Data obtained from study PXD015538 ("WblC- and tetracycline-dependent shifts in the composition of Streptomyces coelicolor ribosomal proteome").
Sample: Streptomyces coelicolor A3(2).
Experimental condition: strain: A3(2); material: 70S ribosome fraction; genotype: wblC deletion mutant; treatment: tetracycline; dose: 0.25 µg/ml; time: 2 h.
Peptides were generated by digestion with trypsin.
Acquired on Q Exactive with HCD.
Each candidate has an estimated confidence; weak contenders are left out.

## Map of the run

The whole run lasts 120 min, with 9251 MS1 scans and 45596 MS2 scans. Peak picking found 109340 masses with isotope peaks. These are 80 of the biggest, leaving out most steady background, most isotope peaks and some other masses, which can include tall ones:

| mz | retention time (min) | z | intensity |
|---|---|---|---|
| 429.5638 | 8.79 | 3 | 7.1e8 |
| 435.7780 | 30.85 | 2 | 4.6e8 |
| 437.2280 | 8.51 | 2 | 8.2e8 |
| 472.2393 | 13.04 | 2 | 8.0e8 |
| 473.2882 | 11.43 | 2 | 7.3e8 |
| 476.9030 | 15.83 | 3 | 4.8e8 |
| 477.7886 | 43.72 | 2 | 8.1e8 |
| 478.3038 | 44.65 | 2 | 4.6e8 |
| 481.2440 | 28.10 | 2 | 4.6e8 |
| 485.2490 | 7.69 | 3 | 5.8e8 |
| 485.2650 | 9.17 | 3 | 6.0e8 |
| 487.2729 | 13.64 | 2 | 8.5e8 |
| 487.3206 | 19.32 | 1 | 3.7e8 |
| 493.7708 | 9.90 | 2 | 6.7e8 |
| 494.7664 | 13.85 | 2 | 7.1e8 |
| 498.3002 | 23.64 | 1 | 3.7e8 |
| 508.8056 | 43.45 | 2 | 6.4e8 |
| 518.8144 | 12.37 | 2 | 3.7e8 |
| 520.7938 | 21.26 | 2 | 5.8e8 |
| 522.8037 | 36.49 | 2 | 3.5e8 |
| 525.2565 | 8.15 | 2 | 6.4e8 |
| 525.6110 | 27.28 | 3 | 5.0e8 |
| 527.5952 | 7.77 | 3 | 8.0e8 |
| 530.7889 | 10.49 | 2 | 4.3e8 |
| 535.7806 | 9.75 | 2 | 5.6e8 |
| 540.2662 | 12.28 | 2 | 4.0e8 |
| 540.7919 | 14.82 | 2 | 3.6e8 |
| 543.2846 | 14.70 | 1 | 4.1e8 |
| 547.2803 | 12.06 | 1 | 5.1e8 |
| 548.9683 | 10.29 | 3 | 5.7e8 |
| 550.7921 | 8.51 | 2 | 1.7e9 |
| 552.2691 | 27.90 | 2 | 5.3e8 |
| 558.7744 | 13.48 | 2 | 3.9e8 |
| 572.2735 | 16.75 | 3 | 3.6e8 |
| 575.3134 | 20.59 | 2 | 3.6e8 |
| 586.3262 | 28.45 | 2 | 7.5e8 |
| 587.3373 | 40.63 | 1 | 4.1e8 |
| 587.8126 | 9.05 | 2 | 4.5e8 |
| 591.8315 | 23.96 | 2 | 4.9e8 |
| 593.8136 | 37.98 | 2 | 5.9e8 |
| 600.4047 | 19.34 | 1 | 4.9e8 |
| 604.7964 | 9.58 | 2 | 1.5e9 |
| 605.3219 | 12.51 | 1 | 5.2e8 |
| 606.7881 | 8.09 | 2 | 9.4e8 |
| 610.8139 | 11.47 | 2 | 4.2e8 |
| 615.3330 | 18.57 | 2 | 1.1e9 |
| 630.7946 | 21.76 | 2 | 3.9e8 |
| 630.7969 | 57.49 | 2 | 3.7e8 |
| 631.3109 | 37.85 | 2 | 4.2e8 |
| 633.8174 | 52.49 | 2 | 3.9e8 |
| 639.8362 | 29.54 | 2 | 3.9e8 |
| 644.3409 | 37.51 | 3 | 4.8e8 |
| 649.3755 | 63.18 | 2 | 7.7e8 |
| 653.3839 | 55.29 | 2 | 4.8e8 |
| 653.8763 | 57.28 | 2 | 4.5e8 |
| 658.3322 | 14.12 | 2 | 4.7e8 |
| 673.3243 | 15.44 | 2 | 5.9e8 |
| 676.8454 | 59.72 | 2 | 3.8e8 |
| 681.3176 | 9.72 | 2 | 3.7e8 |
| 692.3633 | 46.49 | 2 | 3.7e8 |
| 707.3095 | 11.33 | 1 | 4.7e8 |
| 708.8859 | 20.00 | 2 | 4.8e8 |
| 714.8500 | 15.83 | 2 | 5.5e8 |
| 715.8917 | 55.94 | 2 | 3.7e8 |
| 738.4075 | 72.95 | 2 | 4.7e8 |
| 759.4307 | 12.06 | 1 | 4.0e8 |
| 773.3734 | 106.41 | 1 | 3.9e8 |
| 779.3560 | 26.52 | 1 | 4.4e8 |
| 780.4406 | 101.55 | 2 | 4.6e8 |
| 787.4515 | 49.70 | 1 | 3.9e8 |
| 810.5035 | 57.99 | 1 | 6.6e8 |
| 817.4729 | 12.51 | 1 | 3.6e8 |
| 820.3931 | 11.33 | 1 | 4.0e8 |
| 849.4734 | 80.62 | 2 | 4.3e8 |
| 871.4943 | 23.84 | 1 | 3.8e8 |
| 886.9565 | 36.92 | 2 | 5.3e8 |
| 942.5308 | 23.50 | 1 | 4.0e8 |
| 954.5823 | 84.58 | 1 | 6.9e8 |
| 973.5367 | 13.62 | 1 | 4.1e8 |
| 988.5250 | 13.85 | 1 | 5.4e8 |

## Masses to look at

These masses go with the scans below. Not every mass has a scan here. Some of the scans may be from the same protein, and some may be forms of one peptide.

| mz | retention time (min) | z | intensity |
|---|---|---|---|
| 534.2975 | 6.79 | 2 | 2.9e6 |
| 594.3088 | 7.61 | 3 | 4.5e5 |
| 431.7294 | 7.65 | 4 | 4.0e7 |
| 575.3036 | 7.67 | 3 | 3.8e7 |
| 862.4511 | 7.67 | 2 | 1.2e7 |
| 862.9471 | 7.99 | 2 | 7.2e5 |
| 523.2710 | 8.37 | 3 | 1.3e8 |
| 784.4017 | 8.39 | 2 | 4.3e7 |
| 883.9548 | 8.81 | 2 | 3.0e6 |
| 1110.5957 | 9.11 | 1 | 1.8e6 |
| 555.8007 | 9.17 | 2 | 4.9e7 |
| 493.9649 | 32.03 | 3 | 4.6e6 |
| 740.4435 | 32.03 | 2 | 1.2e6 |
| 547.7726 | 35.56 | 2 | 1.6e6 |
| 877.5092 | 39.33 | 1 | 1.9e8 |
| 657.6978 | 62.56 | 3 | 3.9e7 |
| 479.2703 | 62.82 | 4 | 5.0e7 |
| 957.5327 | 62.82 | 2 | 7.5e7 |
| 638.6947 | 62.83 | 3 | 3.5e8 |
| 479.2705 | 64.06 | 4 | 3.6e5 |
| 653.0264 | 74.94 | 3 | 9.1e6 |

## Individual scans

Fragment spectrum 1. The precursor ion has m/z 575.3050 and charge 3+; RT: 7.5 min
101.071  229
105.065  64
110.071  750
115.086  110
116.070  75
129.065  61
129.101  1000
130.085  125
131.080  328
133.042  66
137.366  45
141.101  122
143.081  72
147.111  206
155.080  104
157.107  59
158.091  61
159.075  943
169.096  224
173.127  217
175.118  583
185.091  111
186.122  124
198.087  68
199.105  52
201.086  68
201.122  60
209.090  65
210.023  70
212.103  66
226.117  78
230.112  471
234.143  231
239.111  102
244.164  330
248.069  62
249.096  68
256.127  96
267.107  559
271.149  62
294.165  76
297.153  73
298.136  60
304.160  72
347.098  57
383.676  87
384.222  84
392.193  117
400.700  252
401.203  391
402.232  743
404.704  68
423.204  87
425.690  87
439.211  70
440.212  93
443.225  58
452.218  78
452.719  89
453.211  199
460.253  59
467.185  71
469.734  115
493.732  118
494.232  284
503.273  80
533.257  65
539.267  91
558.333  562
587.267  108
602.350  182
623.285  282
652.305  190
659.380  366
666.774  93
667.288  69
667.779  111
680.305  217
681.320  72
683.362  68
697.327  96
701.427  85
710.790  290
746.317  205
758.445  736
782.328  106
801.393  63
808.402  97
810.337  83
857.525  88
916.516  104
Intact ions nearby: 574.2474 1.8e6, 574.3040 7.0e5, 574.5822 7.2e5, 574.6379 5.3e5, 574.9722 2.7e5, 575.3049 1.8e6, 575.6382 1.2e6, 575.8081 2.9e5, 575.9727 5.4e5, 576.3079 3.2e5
Candidate: unassigned

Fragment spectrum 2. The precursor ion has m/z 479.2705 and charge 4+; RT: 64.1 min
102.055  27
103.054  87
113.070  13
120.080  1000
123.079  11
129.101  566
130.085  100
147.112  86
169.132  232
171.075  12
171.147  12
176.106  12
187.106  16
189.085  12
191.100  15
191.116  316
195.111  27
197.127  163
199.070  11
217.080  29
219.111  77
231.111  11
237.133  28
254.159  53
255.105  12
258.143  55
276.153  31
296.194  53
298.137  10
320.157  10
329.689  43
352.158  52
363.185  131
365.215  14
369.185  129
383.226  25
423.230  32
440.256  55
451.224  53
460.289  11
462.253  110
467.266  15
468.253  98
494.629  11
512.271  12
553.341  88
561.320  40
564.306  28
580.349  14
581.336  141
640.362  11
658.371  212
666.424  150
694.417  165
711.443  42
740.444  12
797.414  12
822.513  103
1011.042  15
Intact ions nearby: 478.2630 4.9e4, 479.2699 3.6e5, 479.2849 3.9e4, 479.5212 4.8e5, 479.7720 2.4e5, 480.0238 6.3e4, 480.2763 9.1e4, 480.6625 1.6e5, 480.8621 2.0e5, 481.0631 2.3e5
Candidate: AFTDPRDVLLKPVVSEK (99%)
Peak identities:
147.112: y(1)+
276.153: y(2)+
363.185: y(3)+
462.253: y(4)+
561.320: y(5)+
658.371: y(6)+
329.689: y(6)++
740.444: y(13)++
219.111: b(2)+
320.157: b(3)+
129.101: y(1)-H2O+
130.085: y(1)-NH3+
258.143: y(2)-H2O+
640.362: y(6)-H2O+
191.116: a(2)+
169.132: internal PV-CO
187.106: internal VS
189.085: internal TD-CO
197.127: internal PV
199.070: internal TD-H2O
217.080: internal TD
254.159: internal PR
296.194: internal PVV
369.185: internal DPR
383.226: internal PVVS
468.253: internal PRDV
512.271: internal PVVSE
581.336: internal PRDVL
694.417: internal PRDVLL
102.055: imm. E
120.080: imm. F

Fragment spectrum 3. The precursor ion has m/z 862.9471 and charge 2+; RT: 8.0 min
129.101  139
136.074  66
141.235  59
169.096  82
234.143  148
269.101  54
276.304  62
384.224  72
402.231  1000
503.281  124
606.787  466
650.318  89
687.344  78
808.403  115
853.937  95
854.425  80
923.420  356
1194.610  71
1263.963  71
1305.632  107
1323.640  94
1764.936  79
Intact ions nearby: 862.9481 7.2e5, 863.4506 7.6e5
Candidate: RHEAEGKN(+0.98)TVVTPASK (80%)
Peak identities:
234.143: y(2)+
402.231: y(4)+
503.281: y(5)+
808.403: b(7)+
923.420: b(8)+
1323.640: b(12)+
129.101: y(1)-H2O+
384.224: y(4)-H2O+
1305.632: b(12)-H2O+
853.937: prec-H2O++
854.425: prec-NH3++
169.096: internal PA

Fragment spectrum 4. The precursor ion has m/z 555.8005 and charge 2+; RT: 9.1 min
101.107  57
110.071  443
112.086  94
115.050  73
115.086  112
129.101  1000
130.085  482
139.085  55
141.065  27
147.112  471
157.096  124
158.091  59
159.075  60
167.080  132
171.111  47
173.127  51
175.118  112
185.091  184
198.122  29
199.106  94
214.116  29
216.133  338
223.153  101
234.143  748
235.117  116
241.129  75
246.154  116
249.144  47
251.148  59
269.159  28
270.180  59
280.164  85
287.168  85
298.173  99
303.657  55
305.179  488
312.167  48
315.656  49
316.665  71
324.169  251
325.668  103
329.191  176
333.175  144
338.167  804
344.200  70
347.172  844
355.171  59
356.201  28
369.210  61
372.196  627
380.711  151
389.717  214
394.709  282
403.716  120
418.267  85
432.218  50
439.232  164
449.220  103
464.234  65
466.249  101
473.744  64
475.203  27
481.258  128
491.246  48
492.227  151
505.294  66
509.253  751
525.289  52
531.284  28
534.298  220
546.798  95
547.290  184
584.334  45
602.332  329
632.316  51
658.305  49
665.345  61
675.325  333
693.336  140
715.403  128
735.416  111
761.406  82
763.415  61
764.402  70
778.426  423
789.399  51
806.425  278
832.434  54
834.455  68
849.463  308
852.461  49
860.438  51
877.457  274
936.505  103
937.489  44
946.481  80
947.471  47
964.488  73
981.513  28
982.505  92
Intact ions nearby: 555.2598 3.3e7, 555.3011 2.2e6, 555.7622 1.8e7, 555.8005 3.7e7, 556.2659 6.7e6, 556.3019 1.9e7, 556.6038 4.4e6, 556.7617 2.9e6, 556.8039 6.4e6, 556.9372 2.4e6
Candidate: (+43.01)-ATRHPSIASK (90%)
Peak identities:
147.112: y(1)+
234.143: y(2)+
305.179: y(3)+
418.267: y(4)+
505.294: y(5)+
115.050: b(1)+
372.196: b(3)+
509.253: b(4)+
303.657: b(5)++
693.336: b(6)+
347.172: b(6)++
806.425: b(7)+
403.716: b(7)++
877.457: b(8)+
439.232: b(8)++
964.488: b(9)+
129.101: y(1)-H2O+
130.085: y(1)-NH3+
216.133: y(2)-H2O+
287.168: y(3)-H2O+
584.334: y(6)-H2O+
355.171: b(3)-NH3+
491.246: b(4)-H2O+
492.227: b(4)-NH3+
675.325: b(6)-H2O+
338.167: b(6)-H2O++
789.399: b(7)-NH3+
394.709: b(7)-H2O++
860.438: b(8)-NH3+
946.481: b(9)-H2O+
947.471: b(9)-NH3+
473.744: b(9)-H2O++
344.200: a(3)+
481.258: a(4)+
665.345: a(6)+
778.426: a(7)+
849.463: a(8)+
546.798: prec-H2O++
547.290: prec-NH3++
141.065: internal AS-H2O
157.096: internal PS-CO
159.075: internal AS
167.080: internal PS-H2O
185.091: internal PS
235.117: internal HP
280.164: internal PSI-H2O
298.173: internal PSI
369.210: internal PSIA
101.107: imm. K
110.071: imm. H
112.086: imm. R-NH3

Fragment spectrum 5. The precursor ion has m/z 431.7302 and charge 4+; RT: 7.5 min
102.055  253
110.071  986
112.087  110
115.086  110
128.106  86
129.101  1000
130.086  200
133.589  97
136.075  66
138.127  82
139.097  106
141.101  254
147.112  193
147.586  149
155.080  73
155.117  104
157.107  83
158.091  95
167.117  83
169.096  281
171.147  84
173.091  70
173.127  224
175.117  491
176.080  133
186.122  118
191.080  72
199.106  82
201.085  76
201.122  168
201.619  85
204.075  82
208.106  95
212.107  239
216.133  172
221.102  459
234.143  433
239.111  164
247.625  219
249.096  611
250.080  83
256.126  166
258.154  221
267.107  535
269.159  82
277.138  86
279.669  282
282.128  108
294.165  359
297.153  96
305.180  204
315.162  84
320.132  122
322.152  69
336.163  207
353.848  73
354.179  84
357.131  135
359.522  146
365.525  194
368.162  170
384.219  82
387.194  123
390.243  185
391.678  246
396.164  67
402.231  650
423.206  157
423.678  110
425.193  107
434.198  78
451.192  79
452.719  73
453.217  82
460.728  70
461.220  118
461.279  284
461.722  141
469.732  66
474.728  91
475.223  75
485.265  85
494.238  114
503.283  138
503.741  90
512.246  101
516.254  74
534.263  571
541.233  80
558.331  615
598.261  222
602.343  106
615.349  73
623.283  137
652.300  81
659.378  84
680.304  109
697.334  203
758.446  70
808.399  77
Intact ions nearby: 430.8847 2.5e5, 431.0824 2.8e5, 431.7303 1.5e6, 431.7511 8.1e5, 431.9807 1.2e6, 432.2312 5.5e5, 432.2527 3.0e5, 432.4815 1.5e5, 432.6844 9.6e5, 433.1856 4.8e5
Candidate: RHEAEGKNTVVTPASK (99%)
Peak identities:
147.112: y(1)+
234.143: y(2)+
305.180: y(3)+
402.231: y(4)+
201.619: y(4)++
503.283: y(5)+
602.343: y(6)+
294.165: b(2)+
147.586: b(2)++
423.206: b(3)+
212.107: b(3)++
494.238: b(4)+
247.625: b(4)++
623.283: b(5)+
680.304: b(6)+
808.399: b(7)+
461.722: b(8)++
512.246: b(9)++
129.101: y(1)-H2O+
130.086: y(1)-NH3+
216.133: y(2)-H2O+
384.219: y(4)-H2O+
485.265: y(5)-H2O+
277.138: b(2)-NH3+
239.111: b(4)-NH3++
452.719: b(8)-H2O++
256.126: internal PAS
297.153: internal EGK-H2O
315.162: internal EGK
102.055: imm. E
110.071: imm. H
112.087: imm. R-NH3
453.217: b(8)-H2O++ isotope

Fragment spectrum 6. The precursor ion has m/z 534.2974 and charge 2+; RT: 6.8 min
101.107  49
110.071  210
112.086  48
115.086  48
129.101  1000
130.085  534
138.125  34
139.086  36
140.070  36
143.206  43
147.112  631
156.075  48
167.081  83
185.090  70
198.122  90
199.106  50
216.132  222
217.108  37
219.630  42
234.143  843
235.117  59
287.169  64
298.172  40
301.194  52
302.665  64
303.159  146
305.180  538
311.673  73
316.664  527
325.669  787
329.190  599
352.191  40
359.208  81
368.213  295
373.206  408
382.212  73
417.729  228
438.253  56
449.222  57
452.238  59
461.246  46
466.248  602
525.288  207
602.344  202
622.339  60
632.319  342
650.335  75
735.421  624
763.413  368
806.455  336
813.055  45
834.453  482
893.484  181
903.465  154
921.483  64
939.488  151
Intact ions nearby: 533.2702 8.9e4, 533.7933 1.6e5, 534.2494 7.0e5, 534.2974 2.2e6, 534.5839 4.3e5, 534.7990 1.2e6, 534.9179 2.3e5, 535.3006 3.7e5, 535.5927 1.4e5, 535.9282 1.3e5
Against scan 4, this peptide measures about 43.01 Da lighter. The peaks in common include that scan's y(1)+, y(2)+ and y(3)+. Shifted by that mass, divided by the ion's charge: scan 4's b(3)+ to 329.190, b(4)+ to 466.248, b(6)+ to 650.335, b(6)++ to 325.669, b(7)+ to 763.413.
Candidate: ATRHPSIASK (99%)
Peak identities:
147.112: y(1)+
234.143: y(2)+
305.180: y(3)+
602.344: y(6)+
329.190: b(3)+
466.248: b(4)+
650.335: b(6)+
325.669: b(6)++
763.413: b(7)+
382.212: b(7)++
834.453: b(8)+
417.729: b(8)++
921.483: b(9)+
461.246: b(9)++
129.101: y(1)-H2O+
130.085: y(1)-NH3+
216.132: y(2)-H2O+
287.169: y(3)-H2O+
449.222: b(4)-NH3+
632.319: b(6)-H2O+
316.664: b(6)-H2O++
373.206: b(7)-H2O++
903.465: b(9)-H2O+
452.238: b(9)-H2O++
301.194: a(3)+
438.253: a(4)+
622.339: a(6)+
735.421: a(7)+
806.455: a(8)+
893.484: a(9)+
525.288: prec-H2O++
167.081: internal PS-H2O
185.090: internal PS
235.117: internal HP
298.172: internal PSI
101.107: imm. K
110.071: imm. H
112.086: imm. R-NH3

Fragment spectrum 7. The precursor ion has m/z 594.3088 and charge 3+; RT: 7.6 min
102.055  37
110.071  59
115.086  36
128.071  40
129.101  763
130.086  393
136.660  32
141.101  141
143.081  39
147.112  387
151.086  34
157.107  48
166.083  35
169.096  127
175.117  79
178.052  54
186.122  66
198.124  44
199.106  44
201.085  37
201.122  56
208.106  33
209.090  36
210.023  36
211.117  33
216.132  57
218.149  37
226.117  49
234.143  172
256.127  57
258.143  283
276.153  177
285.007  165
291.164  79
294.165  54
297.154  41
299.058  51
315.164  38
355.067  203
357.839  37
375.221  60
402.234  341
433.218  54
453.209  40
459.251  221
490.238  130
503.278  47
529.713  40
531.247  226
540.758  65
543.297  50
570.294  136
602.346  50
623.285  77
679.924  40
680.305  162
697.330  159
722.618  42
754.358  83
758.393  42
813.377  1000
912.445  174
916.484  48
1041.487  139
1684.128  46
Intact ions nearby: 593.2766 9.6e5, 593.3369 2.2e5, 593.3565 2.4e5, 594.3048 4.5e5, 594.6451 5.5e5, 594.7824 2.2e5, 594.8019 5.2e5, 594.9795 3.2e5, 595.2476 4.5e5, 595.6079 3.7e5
Relative to scan 5, this peptide measures about 57.01 Da heavier. The peaks in common include scan 5's b(2)+, b(5)+, b(6)+, y(1)+, y(2)+, y(4)+, y(5)+ and y(6)+. Moved by the same mass, divided by the ion's charge: that scan's b(8)++ to 490.238, b(9)++ to 540.758.
Candidate: RHEAEGK(+57.02)NTVVTPASK (70%)
Peak identities:
147.112: y(1)+
234.143: y(2)+
402.234: y(4)+
503.278: y(5)+
602.346: y(6)+
294.165: b(2)+
623.285: b(5)+
680.305: b(6)+
433.218: b(7)++
490.238: b(8)++
540.758: b(9)++
129.101: y(1)-H2O+
130.086: y(1)-NH3+
216.132: y(2)-H2O+
276.153: b(2)-H2O+
256.127: internal PAS
297.154: internal NTV-H2O
315.164: internal NTV
102.055: imm. E
110.071: imm. H

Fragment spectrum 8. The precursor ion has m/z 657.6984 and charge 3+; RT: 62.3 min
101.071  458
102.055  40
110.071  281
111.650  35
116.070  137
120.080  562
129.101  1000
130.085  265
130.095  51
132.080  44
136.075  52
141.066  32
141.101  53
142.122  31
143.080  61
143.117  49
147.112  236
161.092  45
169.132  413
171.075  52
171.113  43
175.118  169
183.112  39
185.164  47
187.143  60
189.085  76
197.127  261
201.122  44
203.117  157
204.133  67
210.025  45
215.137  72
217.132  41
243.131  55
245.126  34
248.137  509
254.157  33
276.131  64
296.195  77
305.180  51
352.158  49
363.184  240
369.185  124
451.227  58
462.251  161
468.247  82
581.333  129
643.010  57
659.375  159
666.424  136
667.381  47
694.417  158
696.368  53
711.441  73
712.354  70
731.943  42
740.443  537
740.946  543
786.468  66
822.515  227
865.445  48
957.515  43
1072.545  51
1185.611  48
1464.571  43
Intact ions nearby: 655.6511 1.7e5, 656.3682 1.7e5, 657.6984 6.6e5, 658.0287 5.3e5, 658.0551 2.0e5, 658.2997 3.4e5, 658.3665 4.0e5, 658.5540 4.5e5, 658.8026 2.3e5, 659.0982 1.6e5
Candidate: (+57.02)-AFTDPRDVLLKPVVSEK (40%)
Peak identities:
147.112: y(1)+
363.184: y(3)+
462.251: y(4)+
786.468: y(7)+
740.443: y(13)++
276.131: b(2)+
1072.545: b(9)+
1185.611: b(10)+
129.101: y(1)-H2O+
130.085: y(1)-NH3+
731.943: y(13)-NH3++
101.071: a(1)+
248.137: a(2)+
296.195: internal PVV
369.185: internal DPR
581.333: internal PRDVL
694.417: internal PRDVLL
102.055: imm. E
120.080: imm. F
740.946: y(13)++ isotope

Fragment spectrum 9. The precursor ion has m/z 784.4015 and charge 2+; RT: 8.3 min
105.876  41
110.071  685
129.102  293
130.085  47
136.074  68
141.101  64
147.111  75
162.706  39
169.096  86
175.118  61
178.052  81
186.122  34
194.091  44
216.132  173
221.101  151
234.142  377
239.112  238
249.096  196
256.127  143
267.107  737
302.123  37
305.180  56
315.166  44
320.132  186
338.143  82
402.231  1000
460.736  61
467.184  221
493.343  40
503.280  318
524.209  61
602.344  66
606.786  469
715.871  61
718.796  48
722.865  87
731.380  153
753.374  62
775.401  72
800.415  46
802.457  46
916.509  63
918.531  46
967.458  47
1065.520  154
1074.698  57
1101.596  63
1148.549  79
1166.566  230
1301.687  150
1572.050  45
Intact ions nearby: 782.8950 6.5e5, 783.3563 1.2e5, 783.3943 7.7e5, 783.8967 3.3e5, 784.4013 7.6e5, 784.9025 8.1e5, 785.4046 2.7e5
Compared with scan 5, the neutral mass is about 156.10 Da lighter. The peaks in common include that scan's y(1)+, y(2)+, y(3)+, y(4)+, y(5)+ and y(6)+. Moved by the same mass: that scan's b(3)+ to 267.107 (b(2)+ here), b(4)+ to 338.143 (b(3)+ here), b(5)+ to 467.184 (b(4)+ here), b(6)+ to 524.209 (b(5)+ here).
Candidate: HEAEGKNTVVTPASK (99%)
Peak identities:
147.111: y(1)+
234.142: y(2)+
305.180: y(3)+
402.231: y(4)+
503.280: y(5)+
602.344: y(6)+
802.457: y(8)+
916.509: y(9)+
1301.687: y(13)+
715.871: y(14)++
267.107: b(2)+
338.143: b(3)+
467.184: b(4)+
524.209: b(5)+
1065.520: b(10)+
1166.566: b(11)+
129.102: y(1)-H2O+
130.085: y(1)-NH3+
216.132: y(2)-H2O+
249.096: b(2)-H2O+
320.132: b(3)-H2O+
1148.549: b(11)-H2O+
239.112: a(2)+
775.401: prec-H2O++
141.101: internal PA-CO
169.096: internal PA
186.122: internal GK
256.127: internal PAS
315.166: internal EGK
110.071: imm. H

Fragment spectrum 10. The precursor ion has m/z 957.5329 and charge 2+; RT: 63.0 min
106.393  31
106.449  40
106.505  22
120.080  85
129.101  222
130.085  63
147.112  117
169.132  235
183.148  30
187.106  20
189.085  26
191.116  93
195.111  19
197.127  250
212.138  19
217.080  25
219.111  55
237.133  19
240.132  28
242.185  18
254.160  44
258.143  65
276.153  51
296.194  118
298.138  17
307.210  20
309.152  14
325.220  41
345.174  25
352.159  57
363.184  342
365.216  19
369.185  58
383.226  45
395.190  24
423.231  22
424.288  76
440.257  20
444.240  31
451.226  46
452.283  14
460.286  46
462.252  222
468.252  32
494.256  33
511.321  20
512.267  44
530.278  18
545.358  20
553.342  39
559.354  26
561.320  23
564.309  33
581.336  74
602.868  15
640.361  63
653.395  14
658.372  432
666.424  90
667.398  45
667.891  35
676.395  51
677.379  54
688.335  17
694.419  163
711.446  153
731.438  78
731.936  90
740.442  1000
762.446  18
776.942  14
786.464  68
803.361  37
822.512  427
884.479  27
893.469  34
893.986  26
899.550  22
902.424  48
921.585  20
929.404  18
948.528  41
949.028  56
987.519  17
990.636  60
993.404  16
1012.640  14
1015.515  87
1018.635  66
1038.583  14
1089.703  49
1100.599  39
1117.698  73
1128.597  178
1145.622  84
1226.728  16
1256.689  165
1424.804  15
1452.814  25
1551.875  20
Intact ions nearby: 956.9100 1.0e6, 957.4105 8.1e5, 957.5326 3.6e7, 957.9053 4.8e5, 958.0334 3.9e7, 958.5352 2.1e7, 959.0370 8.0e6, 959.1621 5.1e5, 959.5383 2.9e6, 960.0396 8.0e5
The same neutral mass as scan 2, in a different charge state. The peaks in common include that scan's b(2)+, y(1)+, y(2)+, y(3)+, y(4)+, y(5)+, y(6)+ and y(13)++.
Candidate: AFTDPRDVLLKPVVSEK (99%)
Peak identities:
147.112: y(1)+
276.153: y(2)+
363.184: y(3)+
462.252: y(4)+
561.320: y(5)+
658.372: y(6)+
786.464: y(7)+
899.550: y(8)+
1012.640: y(9)+
1226.728: y(11)+
740.442: y(13)++
219.111: b(2)+
688.335: b(6)+
803.361: b(7)+
902.424: b(8)+
1015.515: b(9)+
1128.597: b(10)+
1256.689: b(11)+
677.379: b(12)++
1452.814: b(13)+
1551.875: b(14)+
884.479: b(16)++
129.101: y(1)-H2O+
130.085: y(1)-NH3+
258.143: y(2)-H2O+
345.174: y(3)-H2O+
444.240: y(4)-H2O+
640.361: y(6)-H2O+
731.438: y(13)-H2O++
731.936: y(13)-NH3++
191.116: a(2)+
987.519: a(9)+
1100.599: a(10)+
948.528: prec-H2O++
169.132: internal PV-CO
187.106: internal VS
189.085: internal TD-CO
197.127: internal PV
217.080: internal TD
242.185: internal LK
254.160: internal PR
296.194: internal PVV
325.220: internal KPV
369.185: internal DPR
383.226: internal PVVS
424.288: internal KPVV
468.252: internal PRDV
512.267: internal PVVSE
581.336: internal PRDVL
694.419: internal PRDVLL
120.080: imm. F
949.028: prec-H2O++ isotope

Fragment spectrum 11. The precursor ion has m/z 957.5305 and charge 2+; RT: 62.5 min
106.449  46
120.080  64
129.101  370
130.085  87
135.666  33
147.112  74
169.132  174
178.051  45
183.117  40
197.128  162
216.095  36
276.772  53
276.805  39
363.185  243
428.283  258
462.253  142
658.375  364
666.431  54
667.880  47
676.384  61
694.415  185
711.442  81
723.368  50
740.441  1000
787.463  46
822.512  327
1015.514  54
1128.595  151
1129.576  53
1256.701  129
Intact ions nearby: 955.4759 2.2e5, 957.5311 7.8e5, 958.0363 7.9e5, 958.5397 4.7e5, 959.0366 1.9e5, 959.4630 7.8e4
Same precursor as scan 10. Recurring here: scan 10's b(9)+, b(10)+, b(11)+, y(1)+, y(3)+, y(4)+, y(6)+ and y(13)++.
Candidate: AFTDPRDVLLKPVVSEK (90%)
Peak identities:
147.112: y(1)+
363.185: y(3)+
462.253: y(4)+
658.375: y(6)+
740.441: y(13)++
1015.514: b(9)+
1128.595: b(10)+
1256.701: b(11)+
129.101: y(1)-H2O+
130.085: y(1)-NH3+
169.132: internal PV-CO
197.128: internal PV
694.415: internal PRDVLL
120.080: imm. F

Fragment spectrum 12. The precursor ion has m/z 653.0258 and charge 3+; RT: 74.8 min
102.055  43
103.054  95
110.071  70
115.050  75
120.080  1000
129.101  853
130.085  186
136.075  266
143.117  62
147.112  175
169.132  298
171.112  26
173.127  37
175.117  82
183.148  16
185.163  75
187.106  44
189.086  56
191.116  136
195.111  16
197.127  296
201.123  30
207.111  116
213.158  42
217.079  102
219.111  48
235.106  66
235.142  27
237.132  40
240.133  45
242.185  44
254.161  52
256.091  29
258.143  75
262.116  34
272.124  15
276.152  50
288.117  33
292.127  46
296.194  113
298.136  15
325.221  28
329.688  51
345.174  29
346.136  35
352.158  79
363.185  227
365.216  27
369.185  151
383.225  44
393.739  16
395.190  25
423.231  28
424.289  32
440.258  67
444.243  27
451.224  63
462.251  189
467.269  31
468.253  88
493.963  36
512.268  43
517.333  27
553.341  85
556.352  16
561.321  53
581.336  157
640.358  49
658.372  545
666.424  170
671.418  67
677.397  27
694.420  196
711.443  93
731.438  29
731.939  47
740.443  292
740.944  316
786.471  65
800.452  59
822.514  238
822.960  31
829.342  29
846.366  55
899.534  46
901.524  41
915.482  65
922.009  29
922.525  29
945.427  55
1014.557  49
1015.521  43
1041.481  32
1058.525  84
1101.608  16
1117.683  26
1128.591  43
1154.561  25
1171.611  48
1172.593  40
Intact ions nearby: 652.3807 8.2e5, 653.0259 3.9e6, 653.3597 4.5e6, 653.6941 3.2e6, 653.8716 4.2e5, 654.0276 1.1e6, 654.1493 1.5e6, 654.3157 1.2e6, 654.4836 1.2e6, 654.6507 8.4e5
Compared with scan 2, the neutral mass is about 43.00 Da heavier. Shared peaks include scan 2's y(1)+, y(2)+, y(3)+, y(4)+, y(5)+, y(6)+, y(6)++ and y(13)++. Moved by the same mass: scan 2's b(2)+ to 262.116.
Candidate: (+43.01)-AFTDPRDVLLKPVVSEK (90%)
Peak identities:
147.112: y(1)+
276.152: y(2)+
363.185: y(3)+
462.251: y(4)+
561.321: y(5)+
658.372: y(6)+
329.688: y(6)++
786.471: y(7)+
393.739: y(7)++
899.534: y(8)+
556.352: y(10)++
740.443: y(13)++
922.009: y(16)++
115.050: b(1)+
262.116: b(2)+
846.366: b(7)+
945.427: b(8)+
1058.525: b(9)+
1171.611: b(10)+
129.101: y(1)-H2O+
130.085: y(1)-NH3+
258.143: y(2)-H2O+
345.174: y(3)-H2O+
444.243: y(4)-H2O+
640.358: y(6)-H2O+
731.438: y(13)-H2O++
731.939: y(13)-NH3++
829.342: b(7)-NH3+
1041.481: b(9)-NH3+
1154.561: b(10)-NH3+
296.194: internal PVV
325.221: internal KPV
369.185: internal DPR
383.225: internal PVVS
424.289: internal KPVV
468.253: internal PRDV
512.268: internal PVVSE
581.336: internal PRDVL
694.420: internal PRDVLL
102.055: imm. E
120.080: imm. F
740.944: y(13)++ isotope

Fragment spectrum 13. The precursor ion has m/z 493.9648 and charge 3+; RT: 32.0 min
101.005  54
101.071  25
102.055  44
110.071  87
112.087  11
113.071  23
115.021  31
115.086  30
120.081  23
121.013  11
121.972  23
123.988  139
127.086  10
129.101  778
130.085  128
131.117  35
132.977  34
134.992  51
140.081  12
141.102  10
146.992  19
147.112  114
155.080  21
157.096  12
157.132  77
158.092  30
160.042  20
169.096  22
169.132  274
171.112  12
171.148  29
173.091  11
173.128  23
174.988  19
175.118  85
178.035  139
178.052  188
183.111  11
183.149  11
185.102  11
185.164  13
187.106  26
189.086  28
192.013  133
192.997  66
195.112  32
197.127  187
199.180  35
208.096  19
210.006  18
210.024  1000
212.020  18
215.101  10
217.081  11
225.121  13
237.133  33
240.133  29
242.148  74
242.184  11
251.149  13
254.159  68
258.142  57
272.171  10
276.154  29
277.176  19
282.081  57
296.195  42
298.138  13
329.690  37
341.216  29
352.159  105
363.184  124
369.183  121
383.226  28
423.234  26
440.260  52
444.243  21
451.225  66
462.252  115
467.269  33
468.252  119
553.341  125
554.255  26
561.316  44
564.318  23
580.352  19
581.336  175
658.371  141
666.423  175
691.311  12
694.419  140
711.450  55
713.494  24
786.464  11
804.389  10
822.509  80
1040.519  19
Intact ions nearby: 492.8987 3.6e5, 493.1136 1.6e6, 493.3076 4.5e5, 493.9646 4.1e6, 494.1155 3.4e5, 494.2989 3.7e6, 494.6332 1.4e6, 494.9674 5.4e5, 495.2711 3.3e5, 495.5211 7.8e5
Compared with scan 11, this peptide measures about 434.17 Da lighter. Shared peaks include scan 11's y(1)+, y(3)+, y(4)+ and y(6)+. Moved by the same mass: that scan's b(9)+ to 581.336 (b(5)+ here), b(10)+ to 694.419 (b(6)+ here), b(11)+ to 822.509 (b(7)+ here).
Candidate: PRDVLLKPVVSEK (99%)
Peak identities:
147.112: y(1)+
276.154: y(2)+
363.184: y(3)+
462.252: y(4)+
561.316: y(5)+
658.371: y(6)+
329.690: y(6)++
786.464: y(7)+
254.159: b(2)+
369.183: b(3)+
468.252: b(4)+
581.336: b(5)+
694.419: b(6)+
822.509: b(7)+
129.101: y(1)-H2O+
130.085: y(1)-NH3+
258.142: y(2)-H2O+
173.091: y(3)-H2O++
444.243: y(4)-H2O+
237.133: b(2)-NH3+
352.159: b(3)-NH3+
451.225: b(4)-NH3+
440.260: a(4)+
553.341: a(5)+
666.423: a(6)+
296.195: internal PVV
383.226: internal PVVS
102.055: imm. E
112.087: imm. R-NH3

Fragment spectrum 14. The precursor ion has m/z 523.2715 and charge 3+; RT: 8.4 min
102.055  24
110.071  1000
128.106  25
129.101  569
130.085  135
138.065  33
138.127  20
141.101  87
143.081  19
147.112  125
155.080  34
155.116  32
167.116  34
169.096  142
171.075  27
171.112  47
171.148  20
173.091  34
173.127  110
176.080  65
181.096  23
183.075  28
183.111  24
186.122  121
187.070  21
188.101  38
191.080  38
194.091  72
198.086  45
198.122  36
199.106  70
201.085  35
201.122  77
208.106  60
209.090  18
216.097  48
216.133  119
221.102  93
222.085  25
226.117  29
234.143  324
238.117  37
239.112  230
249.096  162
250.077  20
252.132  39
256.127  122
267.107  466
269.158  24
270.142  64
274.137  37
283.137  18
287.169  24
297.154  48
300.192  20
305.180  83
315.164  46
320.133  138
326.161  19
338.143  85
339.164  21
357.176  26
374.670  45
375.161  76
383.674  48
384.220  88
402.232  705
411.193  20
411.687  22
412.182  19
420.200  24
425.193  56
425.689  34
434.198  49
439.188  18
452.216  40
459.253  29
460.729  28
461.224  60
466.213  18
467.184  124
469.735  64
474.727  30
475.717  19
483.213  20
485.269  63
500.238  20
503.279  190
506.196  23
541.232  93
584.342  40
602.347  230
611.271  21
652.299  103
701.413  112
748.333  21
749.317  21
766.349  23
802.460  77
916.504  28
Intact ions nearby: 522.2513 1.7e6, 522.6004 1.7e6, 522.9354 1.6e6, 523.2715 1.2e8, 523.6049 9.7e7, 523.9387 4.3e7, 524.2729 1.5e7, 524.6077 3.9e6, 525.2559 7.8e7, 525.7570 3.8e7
The same neutral mass as scan 9, at another charge and at about the same time. The peaks in common include scan 9's y(1)+, y(2)+, y(3)+, y(4)+, y(5)+, y(6)+, y(8)+ and y(9)+.
Candidate: HEAEGKNTVVTPASK (99%)
Peak identities:
147.112: y(1)+
234.143: y(2)+
305.180: y(3)+
402.232: y(4)+
503.279: y(5)+
602.347: y(6)+
701.413: y(7)+
802.460: y(8)+
916.504: y(9)+
267.107: b(2)+
338.143: b(3)+
467.184: b(4)+
652.299: b(6)+
383.674: b(7)++
434.198: b(8)++
129.101: y(1)-H2O+
130.085: y(1)-NH3+
216.133: y(2)-H2O+
287.169: y(3)-H2O+
384.220: y(4)-H2O+
485.269: y(5)-H2O+
249.096: b(2)-H2O+
320.133: b(3)-H2O+
506.196: b(5)-H2O+
748.333: b(7)-H2O+
749.317: b(7)-NH3+
374.670: b(7)-H2O++
375.161: b(7)-NH3++
425.193: b(8)-H2O++
425.689: b(8)-NH3++
474.727: b(9)-H2O++
239.112: a(2)+
439.188: a(4)+
141.101: internal PA-CO
169.096: internal PA
171.112: internal TP-CO
173.091: internal EA-CO
173.127: internal TV-CO
181.096: internal TP-H2O
183.075: internal EA-H2O
183.111: internal TV-H2O
186.122: internal GK
187.070: internal EG
188.101: internal NT-CO
198.086: internal NT-H2O
199.106: internal TP
201.085: internal EA
201.122: internal TV
216.097: internal NT
238.117: internal PAS-H2O
252.132: internal TPA-H2O
256.127: internal PAS
270.142: internal TPA
297.154: internal EGK-H2O
300.192: internal TVV
315.164: internal EGK
357.176: internal TPAS
102.055: imm. E
110.071: imm. H

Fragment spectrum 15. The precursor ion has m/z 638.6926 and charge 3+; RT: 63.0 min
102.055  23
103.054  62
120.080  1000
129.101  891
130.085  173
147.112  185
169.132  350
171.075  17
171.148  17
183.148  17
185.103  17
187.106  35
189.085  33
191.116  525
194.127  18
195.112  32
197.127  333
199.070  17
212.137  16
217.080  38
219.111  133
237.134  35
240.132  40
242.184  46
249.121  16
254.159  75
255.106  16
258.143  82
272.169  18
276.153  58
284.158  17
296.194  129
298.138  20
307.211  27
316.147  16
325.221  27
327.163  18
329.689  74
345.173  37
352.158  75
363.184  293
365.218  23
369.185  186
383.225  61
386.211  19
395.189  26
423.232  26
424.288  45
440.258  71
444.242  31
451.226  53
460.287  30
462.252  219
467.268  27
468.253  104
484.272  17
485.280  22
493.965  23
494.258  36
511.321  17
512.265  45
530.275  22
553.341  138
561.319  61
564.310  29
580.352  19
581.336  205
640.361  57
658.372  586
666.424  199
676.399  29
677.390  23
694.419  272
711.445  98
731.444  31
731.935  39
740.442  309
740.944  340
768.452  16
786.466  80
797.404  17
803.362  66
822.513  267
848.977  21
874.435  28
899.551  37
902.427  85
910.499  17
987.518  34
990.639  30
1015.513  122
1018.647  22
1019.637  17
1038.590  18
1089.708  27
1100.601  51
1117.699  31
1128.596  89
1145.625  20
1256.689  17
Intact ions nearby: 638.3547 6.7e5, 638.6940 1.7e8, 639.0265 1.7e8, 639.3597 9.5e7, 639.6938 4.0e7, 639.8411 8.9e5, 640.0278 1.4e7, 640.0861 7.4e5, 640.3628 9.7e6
Same neutral mass as scan 2, in a different charge state. Shared peaks include that scan's y(1)+, y(2)+, y(3)+, y(4)+, y(5)+, y(6)+, y(6)++ and y(13)++.
Candidate: AFTDPRDVLLKPVVSEK (99%)
Peak identities:
147.112: y(1)+
276.153: y(2)+
363.184: y(3)+
462.252: y(4)+
561.319: y(5)+
658.372: y(6)+
329.689: y(6)++
786.466: y(7)+
899.551: y(8)+
740.442: y(13)++
219.111: b(2)+
803.362: b(7)+
902.427: b(8)+
1015.513: b(9)+
1128.596: b(10)+
1256.689: b(11)+
129.101: y(1)-H2O+
130.085: y(1)-NH3+
258.143: y(2)-H2O+
345.173: y(3)-H2O+
444.242: y(4)-H2O+
640.361: y(6)-H2O+
768.452: y(7)-H2O+
731.444: y(13)-H2O++
731.935: y(13)-NH3++
191.116: a(2)+
874.435: a(8)+
987.518: a(9)+
1100.601: a(10)+
169.132: internal PV-CO
187.106: internal VS
189.085: internal TD-CO
197.127: internal PV
199.070: internal TD-H2O
217.080: internal TD
242.184: internal LK
249.121: internal FT
254.159: internal PR
296.194: internal PVV
298.138: internal VSE-H2O
316.147: internal VSE
325.221: internal KPV
369.185: internal DPR
383.225: internal PVVS
424.288: internal KPVV
468.253: internal PRDV
512.265: internal PVVSE
581.336: internal PRDVL
694.419: internal PRDVLL
102.055: imm. E
120.080: imm. F
740.944: y(13)++ isotope

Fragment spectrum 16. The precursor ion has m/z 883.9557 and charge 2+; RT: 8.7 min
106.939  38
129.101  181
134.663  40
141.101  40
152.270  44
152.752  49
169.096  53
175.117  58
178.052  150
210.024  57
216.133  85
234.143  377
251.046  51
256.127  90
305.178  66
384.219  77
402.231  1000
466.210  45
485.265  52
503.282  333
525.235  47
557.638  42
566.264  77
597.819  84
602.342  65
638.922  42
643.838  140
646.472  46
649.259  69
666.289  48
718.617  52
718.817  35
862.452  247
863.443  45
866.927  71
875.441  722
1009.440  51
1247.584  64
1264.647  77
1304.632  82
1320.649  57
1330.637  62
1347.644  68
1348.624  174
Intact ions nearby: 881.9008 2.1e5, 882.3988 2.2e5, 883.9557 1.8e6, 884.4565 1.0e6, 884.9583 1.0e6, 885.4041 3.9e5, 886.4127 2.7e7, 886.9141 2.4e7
Candidate: (+43.01)-RHEAEGKNTVVTPASK (35%)
Peak identities:
234.143: y(2)+
305.178: y(3)+
402.231: y(4)+
503.282: y(5)+
602.342: y(6)+
466.210: b(3)+
666.289: b(5)+
1264.647: b(11)+
129.101: y(1)-H2O+
216.133: y(2)-H2O+
384.219: y(4)-H2O+
485.265: y(5)-H2O+
649.259: b(5)-NH3+
525.235: b(9)-NH3++
1247.584: b(11)-NH3+
1347.644: b(12)-H2O+
1348.624: b(12)-NH3+
875.441: prec-NH3++
141.101: internal PA-CO
169.096: internal PA
256.127: internal PAS

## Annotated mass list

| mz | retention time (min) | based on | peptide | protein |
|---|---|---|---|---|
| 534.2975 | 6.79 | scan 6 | ATRHPSIASK | rplW |
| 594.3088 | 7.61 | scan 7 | RHEAEGK(+57.02)NTVVTPASK (uncertain) | rplW, if the peptide is right |
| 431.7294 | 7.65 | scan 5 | RHEAEGKNTVVTPASK | rplW |
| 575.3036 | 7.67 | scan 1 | unassigned | - |
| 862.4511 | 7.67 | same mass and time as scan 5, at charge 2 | RHEAEGKNTVVTPASK | rplW |
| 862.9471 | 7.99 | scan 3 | RHEAEGKN(+0.98)TVVTPASK (uncertain) | rplW, if the peptide is right |
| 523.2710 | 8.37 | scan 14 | HEAEGKNTVVTPASK | rplW |
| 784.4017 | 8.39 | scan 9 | HEAEGKNTVVTPASK | rplW |
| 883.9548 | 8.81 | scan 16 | (+43.01)-RHEAEGKNTVVTPASK (only a guess) | rplW, if the peptide is right |
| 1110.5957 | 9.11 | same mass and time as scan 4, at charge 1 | (+43.01)-ATRHPSIASK | rplW |
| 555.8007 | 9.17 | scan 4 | (+43.01)-ATRHPSIASK | rplW |
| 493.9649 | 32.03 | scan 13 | PRDVLLKPVVSEK | rplW |
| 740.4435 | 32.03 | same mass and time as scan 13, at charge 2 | PRDVLLKPVVSEK | rplW |
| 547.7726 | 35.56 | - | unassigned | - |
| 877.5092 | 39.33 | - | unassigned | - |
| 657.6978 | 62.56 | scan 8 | (+57.02)-AFTDPRDVLLKPVVSEK (only a guess) | rplW, if the peptide is right |
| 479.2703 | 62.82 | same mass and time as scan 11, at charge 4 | AFTDPRDVLLKPVVSEK | rplW |
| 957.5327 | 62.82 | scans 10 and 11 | AFTDPRDVLLKPVVSEK | rplW |
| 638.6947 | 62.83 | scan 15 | AFTDPRDVLLKPVVSEK | rplW |
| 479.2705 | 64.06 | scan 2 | AFTDPRDVLLKPVVSEK | rplW |
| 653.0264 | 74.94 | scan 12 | (+43.01)-AFTDPRDVLLKPVVSEK | rplW |

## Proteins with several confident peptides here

- Scans 2, 4, 5, 6, 9, 10, 11, 12, 13, 14 and 15: 5 peptides of Large ribosomal subunit protein uL23 (rplW, Q9L0D8). These scans cover residues 2-11 and 26-58 of its 139 residues. Scans 3, 7, 8 and 16 may belong here too.